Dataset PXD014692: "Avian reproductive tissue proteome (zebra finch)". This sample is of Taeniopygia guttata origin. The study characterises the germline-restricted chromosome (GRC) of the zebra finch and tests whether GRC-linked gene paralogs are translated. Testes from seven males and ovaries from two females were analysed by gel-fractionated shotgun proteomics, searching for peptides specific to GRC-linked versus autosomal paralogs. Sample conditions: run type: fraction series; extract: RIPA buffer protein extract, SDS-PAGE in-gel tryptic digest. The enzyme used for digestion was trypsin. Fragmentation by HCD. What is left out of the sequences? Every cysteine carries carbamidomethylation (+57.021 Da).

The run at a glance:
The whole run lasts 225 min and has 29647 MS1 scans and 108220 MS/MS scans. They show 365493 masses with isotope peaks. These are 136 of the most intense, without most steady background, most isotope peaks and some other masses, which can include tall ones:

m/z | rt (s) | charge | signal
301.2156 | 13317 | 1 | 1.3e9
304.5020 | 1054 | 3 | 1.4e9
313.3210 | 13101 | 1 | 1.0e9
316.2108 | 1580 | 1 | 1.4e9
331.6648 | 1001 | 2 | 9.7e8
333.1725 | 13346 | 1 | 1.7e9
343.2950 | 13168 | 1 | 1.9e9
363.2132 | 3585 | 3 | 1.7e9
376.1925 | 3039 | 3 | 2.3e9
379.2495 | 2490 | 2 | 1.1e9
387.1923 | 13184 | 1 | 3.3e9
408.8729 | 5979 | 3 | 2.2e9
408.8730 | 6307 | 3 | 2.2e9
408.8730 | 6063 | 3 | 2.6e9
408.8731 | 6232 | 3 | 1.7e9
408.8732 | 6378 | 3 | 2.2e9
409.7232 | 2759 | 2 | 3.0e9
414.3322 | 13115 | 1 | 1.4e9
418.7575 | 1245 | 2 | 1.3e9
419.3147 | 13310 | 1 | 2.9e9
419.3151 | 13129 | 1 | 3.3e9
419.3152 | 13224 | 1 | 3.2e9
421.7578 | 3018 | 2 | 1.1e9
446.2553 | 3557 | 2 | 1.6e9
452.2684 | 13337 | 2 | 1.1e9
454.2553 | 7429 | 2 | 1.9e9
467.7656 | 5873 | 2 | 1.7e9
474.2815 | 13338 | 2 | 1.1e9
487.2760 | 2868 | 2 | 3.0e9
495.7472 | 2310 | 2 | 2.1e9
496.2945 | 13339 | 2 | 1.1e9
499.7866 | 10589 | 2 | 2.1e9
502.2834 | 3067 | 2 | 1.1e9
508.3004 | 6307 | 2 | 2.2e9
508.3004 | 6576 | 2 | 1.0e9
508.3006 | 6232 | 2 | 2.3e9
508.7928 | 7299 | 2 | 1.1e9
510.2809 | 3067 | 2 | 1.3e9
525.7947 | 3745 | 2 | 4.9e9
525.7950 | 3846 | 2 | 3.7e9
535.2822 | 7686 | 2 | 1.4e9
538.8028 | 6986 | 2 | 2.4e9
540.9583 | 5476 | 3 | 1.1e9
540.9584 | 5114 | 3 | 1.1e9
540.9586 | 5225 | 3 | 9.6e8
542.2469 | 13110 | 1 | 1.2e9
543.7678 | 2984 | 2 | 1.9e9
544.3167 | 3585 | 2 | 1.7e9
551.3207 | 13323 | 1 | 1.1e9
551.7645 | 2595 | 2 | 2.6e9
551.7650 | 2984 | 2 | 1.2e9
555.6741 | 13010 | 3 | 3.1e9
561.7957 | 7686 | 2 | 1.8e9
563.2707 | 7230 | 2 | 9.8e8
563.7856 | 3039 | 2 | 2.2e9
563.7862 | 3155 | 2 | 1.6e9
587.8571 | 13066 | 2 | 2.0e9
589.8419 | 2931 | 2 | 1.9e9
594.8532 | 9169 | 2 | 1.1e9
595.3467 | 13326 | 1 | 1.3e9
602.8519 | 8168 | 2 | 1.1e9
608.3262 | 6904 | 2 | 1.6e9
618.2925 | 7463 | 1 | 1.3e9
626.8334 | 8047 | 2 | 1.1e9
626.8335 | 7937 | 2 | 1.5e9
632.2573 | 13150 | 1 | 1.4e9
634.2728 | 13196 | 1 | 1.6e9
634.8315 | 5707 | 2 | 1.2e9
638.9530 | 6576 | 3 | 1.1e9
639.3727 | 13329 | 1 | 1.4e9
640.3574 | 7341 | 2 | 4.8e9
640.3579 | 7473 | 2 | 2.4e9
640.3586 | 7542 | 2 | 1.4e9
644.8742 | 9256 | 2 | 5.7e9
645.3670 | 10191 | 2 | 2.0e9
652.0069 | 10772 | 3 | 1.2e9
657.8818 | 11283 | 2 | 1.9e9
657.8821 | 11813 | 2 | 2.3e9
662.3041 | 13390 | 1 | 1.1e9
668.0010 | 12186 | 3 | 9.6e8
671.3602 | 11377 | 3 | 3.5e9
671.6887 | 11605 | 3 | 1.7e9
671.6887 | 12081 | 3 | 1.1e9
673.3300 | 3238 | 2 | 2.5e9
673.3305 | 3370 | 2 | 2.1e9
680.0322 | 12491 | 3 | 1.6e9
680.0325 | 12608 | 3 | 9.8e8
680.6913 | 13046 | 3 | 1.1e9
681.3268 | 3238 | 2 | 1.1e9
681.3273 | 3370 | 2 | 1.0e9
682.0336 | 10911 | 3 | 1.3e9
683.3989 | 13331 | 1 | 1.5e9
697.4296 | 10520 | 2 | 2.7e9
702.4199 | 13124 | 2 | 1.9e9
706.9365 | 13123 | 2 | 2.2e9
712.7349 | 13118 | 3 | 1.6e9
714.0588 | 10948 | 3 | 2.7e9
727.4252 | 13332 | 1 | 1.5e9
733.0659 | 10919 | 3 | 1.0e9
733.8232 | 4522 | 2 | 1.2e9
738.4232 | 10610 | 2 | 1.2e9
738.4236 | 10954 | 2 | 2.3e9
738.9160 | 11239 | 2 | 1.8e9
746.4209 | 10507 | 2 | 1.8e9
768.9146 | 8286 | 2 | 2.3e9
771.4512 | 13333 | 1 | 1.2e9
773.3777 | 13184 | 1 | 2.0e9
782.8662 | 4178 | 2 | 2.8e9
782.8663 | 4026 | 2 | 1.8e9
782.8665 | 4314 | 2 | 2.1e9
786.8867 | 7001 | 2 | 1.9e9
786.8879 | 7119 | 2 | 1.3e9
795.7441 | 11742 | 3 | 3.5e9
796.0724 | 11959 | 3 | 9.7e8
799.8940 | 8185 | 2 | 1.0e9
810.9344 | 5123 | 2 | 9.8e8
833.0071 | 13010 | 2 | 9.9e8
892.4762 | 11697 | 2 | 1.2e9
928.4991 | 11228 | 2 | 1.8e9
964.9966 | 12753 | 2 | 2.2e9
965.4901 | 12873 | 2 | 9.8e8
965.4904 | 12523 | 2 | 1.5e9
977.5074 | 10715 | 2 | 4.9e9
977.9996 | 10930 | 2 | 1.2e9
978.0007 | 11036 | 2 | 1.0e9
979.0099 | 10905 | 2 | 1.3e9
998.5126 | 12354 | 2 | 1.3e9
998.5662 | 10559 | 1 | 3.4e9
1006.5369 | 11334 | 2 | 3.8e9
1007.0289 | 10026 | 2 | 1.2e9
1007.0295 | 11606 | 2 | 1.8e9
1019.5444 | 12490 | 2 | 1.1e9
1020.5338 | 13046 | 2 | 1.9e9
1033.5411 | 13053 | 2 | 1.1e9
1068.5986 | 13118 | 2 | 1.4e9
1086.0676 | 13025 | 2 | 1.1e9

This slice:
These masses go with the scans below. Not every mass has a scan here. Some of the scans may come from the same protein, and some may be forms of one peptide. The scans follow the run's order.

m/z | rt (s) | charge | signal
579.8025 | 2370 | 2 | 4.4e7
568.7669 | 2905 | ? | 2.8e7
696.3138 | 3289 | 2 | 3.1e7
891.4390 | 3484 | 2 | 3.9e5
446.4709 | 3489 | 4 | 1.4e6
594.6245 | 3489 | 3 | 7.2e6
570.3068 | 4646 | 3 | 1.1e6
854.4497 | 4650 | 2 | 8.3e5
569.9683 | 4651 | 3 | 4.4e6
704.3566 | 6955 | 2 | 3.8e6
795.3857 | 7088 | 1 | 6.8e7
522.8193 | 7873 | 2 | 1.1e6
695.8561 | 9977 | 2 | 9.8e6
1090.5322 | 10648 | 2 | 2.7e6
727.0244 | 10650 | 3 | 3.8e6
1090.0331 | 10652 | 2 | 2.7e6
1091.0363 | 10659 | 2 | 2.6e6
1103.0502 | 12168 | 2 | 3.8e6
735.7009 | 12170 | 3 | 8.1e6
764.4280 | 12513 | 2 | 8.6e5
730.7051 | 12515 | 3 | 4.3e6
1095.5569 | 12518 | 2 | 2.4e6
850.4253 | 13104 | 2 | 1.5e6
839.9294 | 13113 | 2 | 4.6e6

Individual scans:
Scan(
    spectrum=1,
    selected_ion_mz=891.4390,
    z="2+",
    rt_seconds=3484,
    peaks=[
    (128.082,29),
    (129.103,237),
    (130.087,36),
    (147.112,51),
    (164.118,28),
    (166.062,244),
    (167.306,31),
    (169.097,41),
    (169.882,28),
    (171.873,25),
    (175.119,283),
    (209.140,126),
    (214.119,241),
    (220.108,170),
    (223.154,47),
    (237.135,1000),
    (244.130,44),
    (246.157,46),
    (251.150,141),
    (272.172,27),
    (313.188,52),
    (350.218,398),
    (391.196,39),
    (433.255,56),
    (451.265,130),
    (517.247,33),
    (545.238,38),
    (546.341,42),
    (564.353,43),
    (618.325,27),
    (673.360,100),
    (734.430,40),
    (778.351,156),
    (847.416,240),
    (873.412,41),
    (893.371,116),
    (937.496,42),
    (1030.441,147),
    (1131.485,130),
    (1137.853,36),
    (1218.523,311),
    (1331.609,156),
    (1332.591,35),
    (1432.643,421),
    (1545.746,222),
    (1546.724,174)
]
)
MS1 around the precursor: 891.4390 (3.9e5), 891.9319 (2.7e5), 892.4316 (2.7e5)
Peak identities: y1 at 175.119; a2 at 209.140; int(HI-28) at 223.154; b2 at 237.135; int(HI) at 251.150; b3 at 350.218; y3 at 391.196; b4-18 at 433.255; b4 at 451.265; b5-18 at 546.341; b5 at 564.353; y6 at 618.325; b7-18 at 734.430; y7 at 778.351; y8 at 893.371; y9 at 1030.441; y10 at 1131.485; y11 at 1218.523; y12 at 1331.609; y13 at 1432.643; y14 at 1545.746
Assignment: VHITLSTHDCGGLSER (0.90)
Protein: Pterin-4-alpha-carbinolamine dehydratase (PCBD1, A0A674HNQ5)

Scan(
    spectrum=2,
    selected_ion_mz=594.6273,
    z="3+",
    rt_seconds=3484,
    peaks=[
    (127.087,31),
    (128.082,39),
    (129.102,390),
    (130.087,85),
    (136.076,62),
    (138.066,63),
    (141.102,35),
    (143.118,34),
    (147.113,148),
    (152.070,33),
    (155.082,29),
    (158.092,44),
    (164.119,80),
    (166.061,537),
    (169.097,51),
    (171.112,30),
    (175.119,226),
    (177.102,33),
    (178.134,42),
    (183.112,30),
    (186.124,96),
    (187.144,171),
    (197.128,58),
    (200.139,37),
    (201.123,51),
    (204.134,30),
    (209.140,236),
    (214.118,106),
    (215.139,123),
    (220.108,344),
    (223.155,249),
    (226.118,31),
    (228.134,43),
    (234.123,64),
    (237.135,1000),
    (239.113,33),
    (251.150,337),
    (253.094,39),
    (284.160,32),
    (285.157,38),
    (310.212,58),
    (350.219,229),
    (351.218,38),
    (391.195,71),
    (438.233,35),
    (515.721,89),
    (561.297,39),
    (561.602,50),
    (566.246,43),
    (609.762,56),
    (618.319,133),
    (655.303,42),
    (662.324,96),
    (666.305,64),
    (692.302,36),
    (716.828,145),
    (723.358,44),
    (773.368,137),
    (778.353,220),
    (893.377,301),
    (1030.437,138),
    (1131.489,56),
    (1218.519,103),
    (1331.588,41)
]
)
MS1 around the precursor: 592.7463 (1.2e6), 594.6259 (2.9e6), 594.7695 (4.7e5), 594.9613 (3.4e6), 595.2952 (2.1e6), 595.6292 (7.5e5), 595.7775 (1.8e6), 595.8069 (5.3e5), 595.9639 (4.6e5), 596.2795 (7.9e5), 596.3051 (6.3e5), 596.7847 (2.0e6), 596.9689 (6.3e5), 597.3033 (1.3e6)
The same neutral mass as scan 1, in a different charge state and at about the same time. Shared peaks include scan 1's y3, y6, y7, y8, y9, y10, y11 and y12.
Peak identities: int(GL-28) at 143.118; y1-17 at 158.092; int(GL) at 171.112; y1 at 175.119; int(LS-18) at 183.112; int(IT-28) at 187.144; int(IT-18) at 197.128; int(LS) at 201.123; a2 at 209.140; int(IT) at 215.139; int(HI-28) at 223.155; int(GGL) at 228.134; b2 at 237.135; int(TH) at 239.113; int(HI) at 251.150; int(HD) at 253.094; b3 at 350.219; y3 at 391.195; y9^2+ at 515.721; y5 at 561.297; y15^3+ at 561.602; y10^2+ at 566.246; y11^2+ at 609.762; y6 at 618.319; y12^2+ at 666.305; y13^2+ at 716.828; y14^2+ at 773.368; y7 at 778.353; y8 at 893.377; y9 at 1030.437; y10 at 1131.489; y11 at 1218.519; y12 at 1331.588
Assignment: VHITLSTHDCGGLSER (0.99)
Protein: Pterin-4-alpha-carbinolamine dehydratase (PCBD1, A0A674HNQ5)

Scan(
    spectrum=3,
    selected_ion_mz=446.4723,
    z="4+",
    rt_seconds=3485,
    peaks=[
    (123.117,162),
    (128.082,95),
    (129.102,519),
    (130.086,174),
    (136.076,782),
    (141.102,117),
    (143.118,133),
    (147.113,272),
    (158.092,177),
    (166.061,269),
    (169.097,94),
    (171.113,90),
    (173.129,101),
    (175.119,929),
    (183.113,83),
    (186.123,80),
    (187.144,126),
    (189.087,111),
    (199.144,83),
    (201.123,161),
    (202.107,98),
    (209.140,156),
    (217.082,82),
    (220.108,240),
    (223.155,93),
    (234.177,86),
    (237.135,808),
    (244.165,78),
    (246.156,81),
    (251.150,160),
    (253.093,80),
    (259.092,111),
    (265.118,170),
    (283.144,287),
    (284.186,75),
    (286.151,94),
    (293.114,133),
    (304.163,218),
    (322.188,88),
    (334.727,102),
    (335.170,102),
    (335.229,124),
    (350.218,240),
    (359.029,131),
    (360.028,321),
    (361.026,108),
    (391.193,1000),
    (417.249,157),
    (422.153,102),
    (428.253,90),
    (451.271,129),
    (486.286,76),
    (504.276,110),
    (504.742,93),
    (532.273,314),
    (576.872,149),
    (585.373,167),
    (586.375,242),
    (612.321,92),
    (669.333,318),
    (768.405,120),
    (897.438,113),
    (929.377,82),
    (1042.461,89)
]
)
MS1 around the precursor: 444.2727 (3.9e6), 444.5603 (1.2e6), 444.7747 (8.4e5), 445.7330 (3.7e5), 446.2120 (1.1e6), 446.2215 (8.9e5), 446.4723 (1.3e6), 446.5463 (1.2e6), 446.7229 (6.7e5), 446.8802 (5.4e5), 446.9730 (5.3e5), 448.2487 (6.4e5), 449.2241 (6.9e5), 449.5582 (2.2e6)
Peak identities: y1-17 at 158.092; y1 at 175.119; a2 at 209.140; b2 at 237.135; y2-18 at 286.151; y2 at 304.163; b3 at 350.218; y3 at 391.193; b4 at 451.271; y4 at 504.276
Assignment: VHITLSTHDCGGLSER picked at isotope +1 (0.90)
Protein: Pterin-4-alpha-carbinolamine dehydratase (PCBD1, A0A674HNQ5)

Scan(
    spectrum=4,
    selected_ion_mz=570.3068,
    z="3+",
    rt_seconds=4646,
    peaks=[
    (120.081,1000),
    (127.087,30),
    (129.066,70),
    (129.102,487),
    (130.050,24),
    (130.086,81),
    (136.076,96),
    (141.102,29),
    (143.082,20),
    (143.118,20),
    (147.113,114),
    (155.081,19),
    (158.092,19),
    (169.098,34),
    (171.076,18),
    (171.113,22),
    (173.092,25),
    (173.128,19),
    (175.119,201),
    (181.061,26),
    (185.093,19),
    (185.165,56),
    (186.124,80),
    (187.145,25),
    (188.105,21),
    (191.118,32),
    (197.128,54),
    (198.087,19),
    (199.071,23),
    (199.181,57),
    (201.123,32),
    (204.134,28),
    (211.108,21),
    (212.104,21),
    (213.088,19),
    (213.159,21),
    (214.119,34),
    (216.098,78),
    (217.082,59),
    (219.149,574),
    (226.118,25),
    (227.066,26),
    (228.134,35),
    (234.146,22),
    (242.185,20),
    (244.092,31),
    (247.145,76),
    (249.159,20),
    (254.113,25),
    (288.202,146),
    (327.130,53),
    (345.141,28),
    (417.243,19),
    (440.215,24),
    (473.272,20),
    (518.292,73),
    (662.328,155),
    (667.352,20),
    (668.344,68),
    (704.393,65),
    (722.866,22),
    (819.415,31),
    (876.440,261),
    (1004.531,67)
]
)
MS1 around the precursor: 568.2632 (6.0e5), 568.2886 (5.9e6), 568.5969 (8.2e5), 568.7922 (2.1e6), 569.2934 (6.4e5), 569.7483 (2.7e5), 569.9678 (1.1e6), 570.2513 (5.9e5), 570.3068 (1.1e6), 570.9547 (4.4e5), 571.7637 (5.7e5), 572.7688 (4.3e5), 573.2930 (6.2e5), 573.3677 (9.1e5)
Peak identities: immonium F at 120.081; y1-17 at 158.092; int(VT-28) at 173.128; y1 at 175.119; int(KG) at 186.124; int(DT-18) at 199.071; int(VT) at 201.123; int(QD-28) at 216.098; int(DT) at 217.082; a2 at 219.149; int(VQ) at 228.134; int(LK) at 242.185; int(QD) at 244.092; b2 at 247.145; y2 at 288.202; int(QDT-18) at 327.130; int(QDT) at 345.141; y3 at 417.243; y4 at 518.292; y12^2+ at 667.352; y6 at 704.393; y13-17^2+ at 722.866; y7 at 819.415; y8 at 876.440; y9 at 1004.531
Assignment: FVQDTLKGDSVTEIR picked at isotope +1 (0.99)
Protein: Trafficking protein particle complex subunit (TRAPPC3, A0A674H4X0)

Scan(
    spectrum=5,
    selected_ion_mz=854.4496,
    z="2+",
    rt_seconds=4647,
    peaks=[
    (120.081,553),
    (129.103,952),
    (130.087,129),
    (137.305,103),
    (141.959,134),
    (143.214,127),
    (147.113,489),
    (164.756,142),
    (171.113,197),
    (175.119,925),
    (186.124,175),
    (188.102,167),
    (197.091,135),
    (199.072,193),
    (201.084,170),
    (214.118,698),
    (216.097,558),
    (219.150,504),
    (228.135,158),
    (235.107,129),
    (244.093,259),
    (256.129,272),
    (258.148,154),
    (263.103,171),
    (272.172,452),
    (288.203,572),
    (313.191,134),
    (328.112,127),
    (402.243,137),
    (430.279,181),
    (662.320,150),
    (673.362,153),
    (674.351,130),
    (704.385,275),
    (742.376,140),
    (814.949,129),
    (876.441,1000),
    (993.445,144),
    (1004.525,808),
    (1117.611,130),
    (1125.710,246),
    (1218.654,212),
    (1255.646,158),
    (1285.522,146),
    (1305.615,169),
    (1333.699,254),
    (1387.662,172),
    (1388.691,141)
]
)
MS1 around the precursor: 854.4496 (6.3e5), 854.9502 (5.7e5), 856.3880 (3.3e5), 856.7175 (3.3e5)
Peak identities: immonium F at 120.081; y1 at 175.119; a2 at 219.150; y2 at 288.203; y6 at 704.385; y8 at 876.441; y9 at 1004.525; y10 at 1117.611; y11 at 1218.654; y12 at 1333.699
Assignment: FVQDTLKGDSVTEIR (0.99)
Protein: Trafficking protein particle complex subunit (TRAPPC3, A0A674H4X0)

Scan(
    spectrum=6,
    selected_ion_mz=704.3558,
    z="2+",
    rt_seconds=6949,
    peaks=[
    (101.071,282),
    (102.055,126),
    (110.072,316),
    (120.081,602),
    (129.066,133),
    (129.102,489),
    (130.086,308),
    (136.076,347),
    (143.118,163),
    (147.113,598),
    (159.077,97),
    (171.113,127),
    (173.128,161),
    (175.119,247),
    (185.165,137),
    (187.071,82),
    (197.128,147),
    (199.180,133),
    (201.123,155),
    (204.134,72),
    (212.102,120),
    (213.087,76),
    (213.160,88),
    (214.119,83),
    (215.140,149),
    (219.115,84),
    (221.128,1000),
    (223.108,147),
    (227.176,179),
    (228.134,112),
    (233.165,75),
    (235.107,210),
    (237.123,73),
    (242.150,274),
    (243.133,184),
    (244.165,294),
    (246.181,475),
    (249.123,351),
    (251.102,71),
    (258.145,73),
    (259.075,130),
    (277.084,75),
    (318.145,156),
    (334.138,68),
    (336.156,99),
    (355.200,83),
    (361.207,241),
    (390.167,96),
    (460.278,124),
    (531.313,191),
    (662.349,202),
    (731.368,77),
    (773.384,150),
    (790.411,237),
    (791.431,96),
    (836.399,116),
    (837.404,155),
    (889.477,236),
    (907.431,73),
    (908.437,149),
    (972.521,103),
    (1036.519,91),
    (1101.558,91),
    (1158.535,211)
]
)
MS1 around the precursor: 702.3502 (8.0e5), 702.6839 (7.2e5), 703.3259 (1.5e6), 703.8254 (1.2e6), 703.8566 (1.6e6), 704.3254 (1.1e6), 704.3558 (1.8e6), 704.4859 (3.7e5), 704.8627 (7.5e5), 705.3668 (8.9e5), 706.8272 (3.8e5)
Peak identities: a2 at 101.071; immonium E at 102.055; b2 at 129.066; y1-18 at 129.102; y1-17 at 130.086; y1 at 147.113; b3 at 242.150; y2 at 246.181; y3 at 361.207; int(LEM[+15.9949]) at 390.167; y4 at 460.278; y5 at 531.313; y6 at 662.349; y7-17 at 773.384; y7 at 790.411; y8 at 889.477; y9-64 at 972.521; y9 at 1036.519; y10-64 at 1101.558
Assignment: GALEM[+15.9949]VQMAVDVK picked at isotope +1 (0.99)
Protein: Trafficking protein particle complex subunit (TRAPPC3, A0A674H4X0)

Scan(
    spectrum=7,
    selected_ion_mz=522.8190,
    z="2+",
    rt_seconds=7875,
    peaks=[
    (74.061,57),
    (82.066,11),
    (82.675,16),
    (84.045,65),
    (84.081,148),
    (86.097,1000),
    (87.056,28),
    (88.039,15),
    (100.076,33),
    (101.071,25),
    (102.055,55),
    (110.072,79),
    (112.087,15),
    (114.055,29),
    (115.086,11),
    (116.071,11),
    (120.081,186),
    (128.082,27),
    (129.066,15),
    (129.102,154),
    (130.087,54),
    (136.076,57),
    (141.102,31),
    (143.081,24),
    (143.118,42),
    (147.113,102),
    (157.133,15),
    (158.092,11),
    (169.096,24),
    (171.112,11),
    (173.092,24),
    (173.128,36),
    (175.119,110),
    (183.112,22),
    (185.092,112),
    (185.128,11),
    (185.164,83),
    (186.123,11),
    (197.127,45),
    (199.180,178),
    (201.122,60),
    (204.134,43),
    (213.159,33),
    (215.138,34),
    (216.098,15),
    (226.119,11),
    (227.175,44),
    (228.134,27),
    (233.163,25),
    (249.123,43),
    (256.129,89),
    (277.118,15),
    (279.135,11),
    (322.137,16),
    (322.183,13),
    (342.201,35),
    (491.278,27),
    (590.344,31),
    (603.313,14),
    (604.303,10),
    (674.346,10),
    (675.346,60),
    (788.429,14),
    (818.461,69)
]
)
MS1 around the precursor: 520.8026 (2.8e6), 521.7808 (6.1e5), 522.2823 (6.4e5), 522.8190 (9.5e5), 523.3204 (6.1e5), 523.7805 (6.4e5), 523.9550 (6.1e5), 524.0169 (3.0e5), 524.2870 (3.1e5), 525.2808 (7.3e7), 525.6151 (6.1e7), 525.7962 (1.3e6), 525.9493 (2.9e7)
Peak identities: immonium K-17 at 84.081; immonium L/I at 86.097; immonium D at 88.039; y1-18 at 129.102; y1-17 at 130.087; int(LG-28) at 143.118; y1 at 147.113; int(LG) at 171.112; int(SL-28) at 173.128; int(SL-18) at 183.112; int(IV-28) at 185.164; y2-18 at 186.123; a2 at 199.180; int(SL) at 201.122; y2 at 204.134; int(IV) at 213.159; b2 at 227.175; b3 at 342.201; y5 at 491.278; y6 at 590.344; y8 at 818.461
Assignment: LLDIVSSLGK (0.99)
Protein: Beta-hexosaminidase (HEXA, H0Z1F8)

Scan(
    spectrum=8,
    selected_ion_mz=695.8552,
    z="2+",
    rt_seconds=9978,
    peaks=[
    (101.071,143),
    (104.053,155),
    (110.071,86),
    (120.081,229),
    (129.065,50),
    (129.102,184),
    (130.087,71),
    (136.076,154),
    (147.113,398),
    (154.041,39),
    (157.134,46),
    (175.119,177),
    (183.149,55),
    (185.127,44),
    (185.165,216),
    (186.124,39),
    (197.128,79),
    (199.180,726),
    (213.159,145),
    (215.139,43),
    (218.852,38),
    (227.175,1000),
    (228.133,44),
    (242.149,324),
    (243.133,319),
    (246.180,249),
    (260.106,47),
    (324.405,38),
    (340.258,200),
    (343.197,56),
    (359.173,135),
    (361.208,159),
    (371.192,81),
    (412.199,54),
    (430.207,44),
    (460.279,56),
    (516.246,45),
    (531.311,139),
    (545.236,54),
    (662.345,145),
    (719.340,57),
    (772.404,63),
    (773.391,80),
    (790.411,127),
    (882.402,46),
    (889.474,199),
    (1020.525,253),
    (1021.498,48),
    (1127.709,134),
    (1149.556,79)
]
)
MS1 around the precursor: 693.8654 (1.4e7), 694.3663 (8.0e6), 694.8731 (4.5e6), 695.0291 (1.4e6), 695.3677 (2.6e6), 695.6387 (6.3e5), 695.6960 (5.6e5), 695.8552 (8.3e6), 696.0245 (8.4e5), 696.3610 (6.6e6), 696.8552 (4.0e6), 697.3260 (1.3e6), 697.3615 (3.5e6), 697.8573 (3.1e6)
Peak identities: a2 at 101.071; immonium M at 104.053; b2 at 129.065; y1-18 at 129.102; y1-17 at 130.087; y1 at 147.113; b3 at 242.149; y2 at 246.180; y3-18 at 343.197; int(MVQ) at 359.173; y3 at 361.208; b4 at 371.192; int(VQMA) at 430.207; y4 at 460.279; y5 at 531.311; y6 at 662.345; y7-18 at 772.404; y7-17 at 773.391; y7 at 790.411; y8 at 889.474; y9 at 1020.525; y10 at 1149.556
Assignment: GALEMVQMAVDVK (0.99)
Protein: Trafficking protein particle complex subunit (TRAPPC3, A0A674H4X0)

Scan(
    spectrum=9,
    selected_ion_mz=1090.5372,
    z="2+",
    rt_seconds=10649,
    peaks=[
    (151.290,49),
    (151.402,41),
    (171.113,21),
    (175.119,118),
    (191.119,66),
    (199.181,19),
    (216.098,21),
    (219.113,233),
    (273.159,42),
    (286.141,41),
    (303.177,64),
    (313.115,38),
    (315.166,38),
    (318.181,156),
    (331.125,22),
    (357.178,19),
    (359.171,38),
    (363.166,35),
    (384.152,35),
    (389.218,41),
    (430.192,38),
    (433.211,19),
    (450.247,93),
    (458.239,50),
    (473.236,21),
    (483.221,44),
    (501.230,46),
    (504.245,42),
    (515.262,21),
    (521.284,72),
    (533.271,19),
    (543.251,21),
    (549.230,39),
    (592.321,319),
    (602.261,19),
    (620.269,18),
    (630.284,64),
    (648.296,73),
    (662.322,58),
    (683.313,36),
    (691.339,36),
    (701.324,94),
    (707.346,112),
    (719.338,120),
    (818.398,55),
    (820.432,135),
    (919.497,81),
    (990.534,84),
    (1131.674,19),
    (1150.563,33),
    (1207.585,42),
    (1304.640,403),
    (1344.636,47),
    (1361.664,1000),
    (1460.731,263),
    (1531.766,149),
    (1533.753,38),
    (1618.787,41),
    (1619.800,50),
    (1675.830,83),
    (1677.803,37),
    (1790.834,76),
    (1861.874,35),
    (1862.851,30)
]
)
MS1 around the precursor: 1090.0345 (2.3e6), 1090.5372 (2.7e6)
Peak identities: int(AV) at 171.113; y1 at 175.119; a2 at 191.119; int(GSA) at 216.098; b2 at 219.113; int(VAD) at 286.141; y2 at 303.177; int(GSAV) at 315.166; b3 at 318.181; int(ADGS) at 331.125; int(AVAD) at 357.178; b4 at 389.218; y3 at 450.247; b5 at 504.245; y4 at 521.284; b6-18 at 543.251; y5 at 592.321; b7-18 at 630.284; b7 at 648.296; a8 at 691.339; b8-18 at 701.324; y6 at 707.346; b8 at 719.338; b9 at 818.398; y7 at 820.432; y8 at 919.497; y9 at 990.534; y10 at 1150.563; y11 at 1207.585; y12 at 1304.640; y13-17 at 1344.636; y13 at 1361.664; y14 at 1460.731; y15 at 1531.766; y16 at 1618.787; y16 M+1 at 1619.800; y17 at 1675.830; y18 at 1790.834; y19 at 1861.874
Assignment: FAVADGSAVGPGCAVLDAAFQR picked at isotope +1 (0.99)
Protein: Beta-hexosaminidase (HEXA, H0Z1F8)

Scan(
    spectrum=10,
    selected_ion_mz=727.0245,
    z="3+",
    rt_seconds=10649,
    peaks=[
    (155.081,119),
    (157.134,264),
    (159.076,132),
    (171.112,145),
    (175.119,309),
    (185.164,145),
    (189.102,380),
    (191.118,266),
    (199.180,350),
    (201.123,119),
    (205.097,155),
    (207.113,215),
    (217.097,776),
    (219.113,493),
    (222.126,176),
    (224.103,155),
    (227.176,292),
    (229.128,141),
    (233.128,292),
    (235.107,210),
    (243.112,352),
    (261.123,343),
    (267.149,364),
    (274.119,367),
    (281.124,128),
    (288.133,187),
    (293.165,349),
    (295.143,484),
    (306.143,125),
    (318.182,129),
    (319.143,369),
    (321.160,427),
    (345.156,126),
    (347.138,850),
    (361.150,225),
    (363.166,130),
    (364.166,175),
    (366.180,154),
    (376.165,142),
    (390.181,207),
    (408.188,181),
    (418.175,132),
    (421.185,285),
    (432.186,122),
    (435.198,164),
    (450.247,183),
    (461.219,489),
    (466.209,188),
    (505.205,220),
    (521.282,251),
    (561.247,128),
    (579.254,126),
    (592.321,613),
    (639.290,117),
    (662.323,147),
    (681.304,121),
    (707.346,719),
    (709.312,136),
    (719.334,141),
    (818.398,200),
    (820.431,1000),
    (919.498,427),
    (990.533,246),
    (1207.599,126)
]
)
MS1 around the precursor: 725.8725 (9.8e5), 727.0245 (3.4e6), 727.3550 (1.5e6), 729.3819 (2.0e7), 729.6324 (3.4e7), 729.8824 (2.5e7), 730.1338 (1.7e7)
Peak identities: y1 at 175.119; a2 at 191.118; b2 at 219.113; b3 at 318.182; y3 at 450.247; y4 at 521.282; y5 at 592.321; y6 at 707.346; b8 at 719.334; b9 at 818.398; y7 at 820.431; y8 at 919.498; y9 at 990.533; y11 at 1207.599
Assignment: FAVADGSAVGPGCAVLDAAFQR (0.99)
Protein: Beta-hexosaminidase (HEXA, H0Z1F8)

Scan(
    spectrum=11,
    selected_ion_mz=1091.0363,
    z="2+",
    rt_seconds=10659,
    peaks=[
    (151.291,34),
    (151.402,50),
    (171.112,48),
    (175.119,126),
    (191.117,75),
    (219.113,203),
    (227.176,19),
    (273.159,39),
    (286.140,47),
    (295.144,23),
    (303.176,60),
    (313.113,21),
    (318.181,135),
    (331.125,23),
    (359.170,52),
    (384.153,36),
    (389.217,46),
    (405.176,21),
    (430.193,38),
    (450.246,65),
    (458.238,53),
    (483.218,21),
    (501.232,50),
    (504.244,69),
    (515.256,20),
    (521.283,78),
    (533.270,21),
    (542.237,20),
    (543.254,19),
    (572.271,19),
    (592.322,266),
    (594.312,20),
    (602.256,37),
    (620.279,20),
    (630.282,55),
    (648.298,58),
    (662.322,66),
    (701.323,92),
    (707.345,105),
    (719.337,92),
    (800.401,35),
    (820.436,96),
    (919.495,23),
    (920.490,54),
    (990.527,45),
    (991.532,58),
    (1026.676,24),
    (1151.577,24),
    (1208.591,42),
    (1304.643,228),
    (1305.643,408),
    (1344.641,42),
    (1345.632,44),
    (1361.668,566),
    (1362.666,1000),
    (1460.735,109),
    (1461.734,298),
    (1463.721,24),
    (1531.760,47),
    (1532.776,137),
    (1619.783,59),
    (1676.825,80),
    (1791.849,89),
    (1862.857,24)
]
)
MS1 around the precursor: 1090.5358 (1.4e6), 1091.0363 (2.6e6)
Peak identities: int(AV) at 171.112; y1 at 175.119; a2 at 191.117; b2 at 219.113; int(VAD) at 286.140; y2 at 303.176; b3 at 318.181; int(ADGS) at 331.125; b4 at 389.217; int(DAAF) at 405.176; y3 at 450.246; b5 at 504.244; y4 at 521.283; b6-18 at 543.254; y5 at 592.322; b7-18 at 630.282; b7 at 648.298; b8-18 at 701.323; y6 at 707.345; b8 at 719.337; b9-18 at 800.401; y7 at 820.436; y8 at 919.495; y9 at 990.527; y9 M+1 at 991.532; y12 at 1304.643; y12 M+1 at 1305.643; y13-17 at 1344.641; y13 at 1361.668; y13 M+1 at 1362.666; y14 at 1460.735; y14 M+1 at 1461.734; y15 at 1531.760; y15 M+1 at 1532.776
Assignment: FAVADGSAVGPGCAVLDAAFQR picked at isotope +2 (0.99)
Protein: Beta-hexosaminidase (HEXA, H0Z1F8)

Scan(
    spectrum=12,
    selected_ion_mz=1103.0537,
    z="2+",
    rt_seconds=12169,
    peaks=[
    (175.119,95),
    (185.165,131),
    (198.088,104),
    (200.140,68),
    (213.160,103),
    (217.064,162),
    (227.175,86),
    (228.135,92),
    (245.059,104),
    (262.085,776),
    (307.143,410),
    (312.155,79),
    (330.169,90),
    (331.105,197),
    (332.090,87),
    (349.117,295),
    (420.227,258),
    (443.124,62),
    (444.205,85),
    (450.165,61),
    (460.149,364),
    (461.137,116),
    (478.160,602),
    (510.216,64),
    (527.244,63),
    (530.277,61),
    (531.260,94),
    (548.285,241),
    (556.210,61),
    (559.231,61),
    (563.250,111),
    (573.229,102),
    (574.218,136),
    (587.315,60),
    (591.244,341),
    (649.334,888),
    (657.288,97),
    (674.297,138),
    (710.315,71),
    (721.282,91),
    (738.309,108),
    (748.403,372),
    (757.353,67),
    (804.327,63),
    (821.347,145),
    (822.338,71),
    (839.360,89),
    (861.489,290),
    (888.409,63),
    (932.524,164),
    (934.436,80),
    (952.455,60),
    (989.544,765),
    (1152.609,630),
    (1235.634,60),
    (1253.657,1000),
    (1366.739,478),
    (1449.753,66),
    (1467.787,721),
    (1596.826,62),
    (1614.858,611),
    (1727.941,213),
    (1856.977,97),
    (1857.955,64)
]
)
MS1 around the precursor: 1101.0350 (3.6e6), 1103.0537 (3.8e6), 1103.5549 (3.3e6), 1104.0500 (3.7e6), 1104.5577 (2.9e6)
Peak identities: int(LV-28) at 185.165; b2-64 at 198.088; int(LV) at 213.160; b2-17 at 245.059; b2 at 262.085; y2 at 307.143; b3-18 at 331.105; b3-17 at 332.090; b3 at 349.117; y3 at 420.227; a4 at 450.165; b4-18 at 460.149; b4-17 at 461.137; b4 at 478.160; b5-64 at 527.244; y4-18 at 530.277; y4-17 at 531.260; y4 at 548.285; a5 at 563.250; b5-18 at 573.229; b5-17 at 574.218; b5 at 591.244; y5 at 649.334; a6 at 710.315; b6-17 at 721.282; b6 at 738.309; y6 at 748.403; b7-18 at 821.347; b7-17 at 822.338; b7 at 839.360; y7 at 861.489; y8 at 932.524; b8-18 at 934.436; y9 at 989.544; y10 at 1152.609; y11-18 at 1235.634; y11 at 1253.657; y12 at 1366.739; y13 at 1467.787; y14 at 1614.858; y15 at 1727.941; y16 at 1856.977
Assignment: M[+15.9949]NSELFTLTYGALVTQLCK (0.99)
Protein: Trafficking protein particle complex subunit (TRAPPC3, A0A674H4X0)

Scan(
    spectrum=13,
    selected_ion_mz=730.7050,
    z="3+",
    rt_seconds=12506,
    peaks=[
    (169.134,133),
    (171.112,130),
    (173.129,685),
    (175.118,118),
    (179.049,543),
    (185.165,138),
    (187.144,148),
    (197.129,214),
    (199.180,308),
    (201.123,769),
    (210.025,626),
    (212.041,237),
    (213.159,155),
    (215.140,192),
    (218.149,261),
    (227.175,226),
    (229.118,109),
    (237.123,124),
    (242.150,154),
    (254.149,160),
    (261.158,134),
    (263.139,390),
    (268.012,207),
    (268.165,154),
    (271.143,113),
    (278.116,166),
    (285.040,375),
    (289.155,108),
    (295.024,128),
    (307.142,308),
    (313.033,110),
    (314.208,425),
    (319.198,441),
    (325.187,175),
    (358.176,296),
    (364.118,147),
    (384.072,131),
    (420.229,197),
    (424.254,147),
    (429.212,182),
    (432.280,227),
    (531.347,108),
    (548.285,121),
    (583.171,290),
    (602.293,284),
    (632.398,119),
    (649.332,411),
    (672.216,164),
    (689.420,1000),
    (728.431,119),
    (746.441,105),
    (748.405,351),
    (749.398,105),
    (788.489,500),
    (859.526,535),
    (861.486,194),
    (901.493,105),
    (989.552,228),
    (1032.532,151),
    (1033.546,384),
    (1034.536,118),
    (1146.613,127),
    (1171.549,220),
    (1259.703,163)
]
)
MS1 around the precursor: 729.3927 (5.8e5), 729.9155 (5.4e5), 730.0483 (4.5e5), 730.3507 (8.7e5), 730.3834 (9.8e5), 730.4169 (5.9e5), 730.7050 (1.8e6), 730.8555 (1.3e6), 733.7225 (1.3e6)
Peak identities: y2 at 307.142; y3 at 420.229; y4 at 548.285; y5 at 649.332; y6 at 748.405; y7 at 861.486; y9 at 989.552
Assignment: MNSELFTLTYGALVTQLCK picked at isotope +1 (0.85)
Protein: Trafficking protein particle complex subunit (TRAPPC3, A0A674H4X0)

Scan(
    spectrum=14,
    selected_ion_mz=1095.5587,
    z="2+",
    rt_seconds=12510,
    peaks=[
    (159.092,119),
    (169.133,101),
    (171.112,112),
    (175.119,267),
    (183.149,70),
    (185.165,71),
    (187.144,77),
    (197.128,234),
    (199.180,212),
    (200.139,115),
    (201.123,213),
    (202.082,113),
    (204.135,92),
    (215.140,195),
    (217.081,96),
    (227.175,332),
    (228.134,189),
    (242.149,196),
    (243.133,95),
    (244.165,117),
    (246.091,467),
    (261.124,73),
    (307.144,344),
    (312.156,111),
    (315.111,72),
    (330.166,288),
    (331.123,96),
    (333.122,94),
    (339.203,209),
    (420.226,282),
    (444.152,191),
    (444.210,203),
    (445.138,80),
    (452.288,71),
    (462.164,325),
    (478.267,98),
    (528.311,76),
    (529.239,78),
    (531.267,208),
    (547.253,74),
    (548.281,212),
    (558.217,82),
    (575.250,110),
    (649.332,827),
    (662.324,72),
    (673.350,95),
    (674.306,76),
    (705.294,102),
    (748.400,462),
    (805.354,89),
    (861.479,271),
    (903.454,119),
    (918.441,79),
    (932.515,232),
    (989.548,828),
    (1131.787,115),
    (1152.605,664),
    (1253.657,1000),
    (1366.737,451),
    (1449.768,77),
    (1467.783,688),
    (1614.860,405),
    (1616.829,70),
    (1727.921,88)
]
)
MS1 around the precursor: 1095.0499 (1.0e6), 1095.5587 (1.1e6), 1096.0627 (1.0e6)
Peak identities: int(TL-28) at 187.144; int(TL-18) at 197.128; int(VT) at 201.123; int(NS) at 202.082; int(TL) at 215.140; int(SE) at 217.081; int(QL) at 242.149; int(EL) at 243.133; b2 at 246.091; y2 at 307.144; int(SEL-18) at 312.156; b3-18 at 315.111; int(SEL) at 330.166; int(NSE) at 331.123; b3 at 333.122; y3 at 420.226; b4-18 at 444.152; int(NSEL) at 444.210; b4-17 at 445.138; b4 at 462.164; y4-17 at 531.267; a5 at 547.253; y4 at 548.281; b5-17 at 558.217; b5 at 575.250; y5 at 649.332; b6-17 at 705.294; y6 at 748.400; b7-18 at 805.354; y7 at 861.479; b8-18 at 918.441; y8 at 932.515; y9 at 989.548; y10 at 1152.605; y11 at 1253.657; y12 at 1366.737; y13-18 at 1449.768; y13 at 1467.783; y14 at 1614.860; y15 at 1727.921
Assignment: MNSELFTLTYGALVTQLCK picked at isotope +1 (0.99)
Protein: Trafficking protein particle complex subunit (TRAPPC3, A0A674H4X0)

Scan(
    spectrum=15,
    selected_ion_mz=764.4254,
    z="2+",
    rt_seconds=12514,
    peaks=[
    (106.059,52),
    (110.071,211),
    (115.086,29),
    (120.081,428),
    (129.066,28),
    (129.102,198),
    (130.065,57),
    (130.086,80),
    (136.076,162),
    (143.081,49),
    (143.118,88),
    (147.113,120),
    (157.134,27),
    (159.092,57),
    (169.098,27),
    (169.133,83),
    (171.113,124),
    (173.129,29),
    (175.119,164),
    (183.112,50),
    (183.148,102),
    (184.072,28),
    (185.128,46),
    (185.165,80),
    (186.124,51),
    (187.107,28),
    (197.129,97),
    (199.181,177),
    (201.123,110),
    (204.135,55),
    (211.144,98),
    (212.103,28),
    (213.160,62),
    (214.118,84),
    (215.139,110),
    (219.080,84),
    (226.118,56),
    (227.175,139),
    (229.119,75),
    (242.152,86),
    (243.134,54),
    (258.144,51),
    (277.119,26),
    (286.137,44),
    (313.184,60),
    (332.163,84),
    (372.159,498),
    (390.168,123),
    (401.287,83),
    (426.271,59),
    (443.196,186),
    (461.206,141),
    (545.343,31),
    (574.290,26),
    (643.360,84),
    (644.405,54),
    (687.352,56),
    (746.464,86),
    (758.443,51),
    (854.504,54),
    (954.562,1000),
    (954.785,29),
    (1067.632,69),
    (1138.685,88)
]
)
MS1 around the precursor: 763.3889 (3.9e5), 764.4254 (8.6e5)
Peak identities: y1 at 175.119; a2 at 215.139; b2 at 243.134; int(LM[+15.9949]A) at 332.163; b3-18 at 372.159; b3 at 390.168; y3 at 401.287; b4-18 at 443.196; b4 at 461.206; b5 at 574.290; y11^2+ at 643.360; y6 at 758.443; y8 at 954.562; y9 at 1067.632; y10 at 1138.685
Assignment: ELM[+15.9949]ALPVLEDLLR (0.99)
Protein: Protein O-mannosyl-transferase TMTC3 (TMTC3, H0ZCG5)

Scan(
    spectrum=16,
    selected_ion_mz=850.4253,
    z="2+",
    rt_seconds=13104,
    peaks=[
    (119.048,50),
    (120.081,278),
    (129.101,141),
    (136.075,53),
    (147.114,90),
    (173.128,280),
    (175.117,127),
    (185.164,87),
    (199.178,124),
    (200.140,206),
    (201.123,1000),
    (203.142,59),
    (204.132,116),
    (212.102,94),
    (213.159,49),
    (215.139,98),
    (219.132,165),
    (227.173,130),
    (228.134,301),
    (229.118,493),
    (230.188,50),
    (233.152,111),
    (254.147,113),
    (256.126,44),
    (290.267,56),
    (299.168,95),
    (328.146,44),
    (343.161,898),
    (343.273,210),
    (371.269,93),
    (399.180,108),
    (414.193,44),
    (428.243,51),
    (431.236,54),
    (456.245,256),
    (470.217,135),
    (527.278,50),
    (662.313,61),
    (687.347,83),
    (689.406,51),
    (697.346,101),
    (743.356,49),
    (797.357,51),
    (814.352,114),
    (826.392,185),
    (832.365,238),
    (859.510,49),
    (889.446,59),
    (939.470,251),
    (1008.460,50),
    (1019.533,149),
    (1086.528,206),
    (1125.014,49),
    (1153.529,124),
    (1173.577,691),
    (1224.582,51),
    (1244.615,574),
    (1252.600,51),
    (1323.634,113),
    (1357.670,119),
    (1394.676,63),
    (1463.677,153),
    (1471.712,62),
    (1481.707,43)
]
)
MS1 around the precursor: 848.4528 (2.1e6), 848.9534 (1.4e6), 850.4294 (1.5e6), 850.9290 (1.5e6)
Peak identities: immonium F at 120.081; int(IN-28) at 200.140; a2 at 201.123; y2 at 219.132; int(IN) at 228.134; b2 at 229.118; int(NLA) at 299.168; b3 at 343.161; b4 at 456.245; b5 at 527.278; b7-18 at 743.356; y8 at 826.392; y9 at 939.470; b9-17 at 1008.460; y10 at 1086.528; b10 at 1153.529; y11 at 1173.577; y12 at 1244.615; b11 at 1252.600; b12 at 1323.634; y13 at 1357.670; b13 at 1394.676; b14-18 at 1463.677; y14 at 1471.712; b14 at 1481.707
Assignment: DINLASFIEQVAASLS, carrying a sodium ion in place of a proton (+21.982 Da) at an undetermined site (0.90)
Protein: Pterin-4-alpha-carbinolamine dehydratase (PCBD1, A0A674HNQ5)

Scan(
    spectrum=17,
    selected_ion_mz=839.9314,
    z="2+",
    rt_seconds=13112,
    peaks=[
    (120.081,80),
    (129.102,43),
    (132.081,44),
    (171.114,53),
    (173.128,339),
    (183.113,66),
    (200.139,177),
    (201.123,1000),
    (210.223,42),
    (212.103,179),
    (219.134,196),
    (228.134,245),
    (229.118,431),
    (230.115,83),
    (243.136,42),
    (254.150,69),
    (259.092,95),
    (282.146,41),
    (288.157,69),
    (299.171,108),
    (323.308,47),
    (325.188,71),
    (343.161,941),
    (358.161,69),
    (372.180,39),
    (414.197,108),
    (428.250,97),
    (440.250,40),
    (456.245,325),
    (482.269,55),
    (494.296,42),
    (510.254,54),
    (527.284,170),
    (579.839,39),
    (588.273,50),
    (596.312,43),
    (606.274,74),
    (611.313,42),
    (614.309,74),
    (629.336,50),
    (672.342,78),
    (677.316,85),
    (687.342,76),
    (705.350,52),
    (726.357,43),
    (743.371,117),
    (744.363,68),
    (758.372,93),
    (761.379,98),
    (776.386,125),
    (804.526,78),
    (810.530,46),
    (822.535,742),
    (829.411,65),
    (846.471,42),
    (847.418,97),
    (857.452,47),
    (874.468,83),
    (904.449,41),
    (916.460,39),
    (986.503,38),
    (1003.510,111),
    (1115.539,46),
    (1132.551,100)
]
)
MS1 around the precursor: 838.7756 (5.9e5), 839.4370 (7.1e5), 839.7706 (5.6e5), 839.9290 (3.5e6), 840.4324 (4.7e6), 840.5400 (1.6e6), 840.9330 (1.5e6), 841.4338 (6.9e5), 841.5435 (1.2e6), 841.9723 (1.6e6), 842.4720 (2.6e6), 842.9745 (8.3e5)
Against scan 16, this peptide measures about 20.99 Da lighter. Shared peaks include that scan's b2, b3, b4, b5 and y2. Shifted by that mass: that scan's b10 to 1132.551.
Peak identities: immonium F at 120.081; int(VA) at 171.114; int(IN-28) at 200.139; a2 at 201.123; int(AAS-18) at 212.103; y2 at 219.134; int(IN) at 228.134; b2 at 229.118; int(AAS) at 230.115; int(IE) at 243.136; int(EQ[+0.9840]) at 259.092; y3-18 at 288.157; int(NLA) at 299.171; b3 at 343.161; int(EQ[+0.9840]V) at 358.161; a4 at 428.250; b4 at 456.245; b5-17 at 510.254; b5 at 527.284; b6 at 614.309; b7-18 at 743.371; b7-17 at 744.363; b7 at 761.379; a8 at 846.471; b8 at 874.468; b9 at 1003.510; b10 at 1132.551
Assignment: DINLASFIEQ[+0.9840]VAASLS (0.98)
Protein: Pterin-4-alpha-carbinolamine dehydratase (PCBD1, A0A674HNQ5)

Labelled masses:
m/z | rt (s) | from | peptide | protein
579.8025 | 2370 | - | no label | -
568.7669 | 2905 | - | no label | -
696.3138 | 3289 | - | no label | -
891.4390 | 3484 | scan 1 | VHITLSTHDCGGLSER | PCBD1
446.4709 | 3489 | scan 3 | VHITLSTHDCGGLSER picked at isotope +1 | PCBD1
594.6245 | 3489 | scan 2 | VHITLSTHDCGGLSER | PCBD1
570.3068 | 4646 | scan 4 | FVQDTLKGDSVTEIR picked at isotope +1 | TRAPPC3
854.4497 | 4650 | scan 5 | FVQDTLKGDSVTEIR | TRAPPC3
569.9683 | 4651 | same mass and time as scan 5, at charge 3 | FVQDTLKGDSVTEIR | TRAPPC3
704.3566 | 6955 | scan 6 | GALEM[+15.9949]VQMAVDVK picked at isotope +1 | TRAPPC3
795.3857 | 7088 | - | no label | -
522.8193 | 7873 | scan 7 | LLDIVSSLGK | HEXA
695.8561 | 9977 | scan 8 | GALEMVQMAVDVK | TRAPPC3
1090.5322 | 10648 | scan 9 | FAVADGSAVGPGCAVLDAAFQR picked at isotope +1 | HEXA
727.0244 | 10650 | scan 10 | FAVADGSAVGPGCAVLDAAFQR | HEXA
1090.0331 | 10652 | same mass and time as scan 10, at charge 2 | FAVADGSAVGPGCAVLDAAFQR | HEXA
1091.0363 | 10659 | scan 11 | FAVADGSAVGPGCAVLDAAFQR picked at isotope +2 | HEXA
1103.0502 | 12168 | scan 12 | M[+15.9949]NSELFTLTYGALVTQLCK | TRAPPC3
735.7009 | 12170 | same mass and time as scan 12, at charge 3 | M[+15.9949]NSELFTLTYGALVTQLCK | TRAPPC3
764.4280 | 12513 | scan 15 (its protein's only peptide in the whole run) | ELM[+15.9949]ALPVLEDLLR | TMTC3 (rests on one peptide)
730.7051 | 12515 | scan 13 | MNSELFTLTYGALVTQLCK picked at isotope +1 | TRAPPC3
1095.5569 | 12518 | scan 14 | MNSELFTLTYGALVTQLCK picked at isotope +1 | TRAPPC3
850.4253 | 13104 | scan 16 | DINLASFIEQVAASLS + a sodium ion in place of a proton (+21.982 Da) (site open) | PCBD1
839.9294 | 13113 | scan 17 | DINLASFIEQ[+0.9840]VAASLS | PCBD1

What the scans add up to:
- Scans 1, 2, 3, 16 and 17: 2 peptides of Pterin-4-alpha-carbinolamine dehydratase (PCBD1, A0A674HNQ5). These scans cover residues 149-180 of its 180 residues.
- Scans 4, 5, 6, 8, 12, 13 and 14: 3 peptides of Trafficking protein particle complex subunit (TRAPPC3, A0A674H4X0). These scans cover residues 30-48 and 153-180 of its 196 residues.
- Scans 7, 9, 10 and 11: 2 peptides of Beta-hexosaminidase (HEXA, H0Z1F8). These scans cover residues 130-151 and 438-447 of its 607 residues.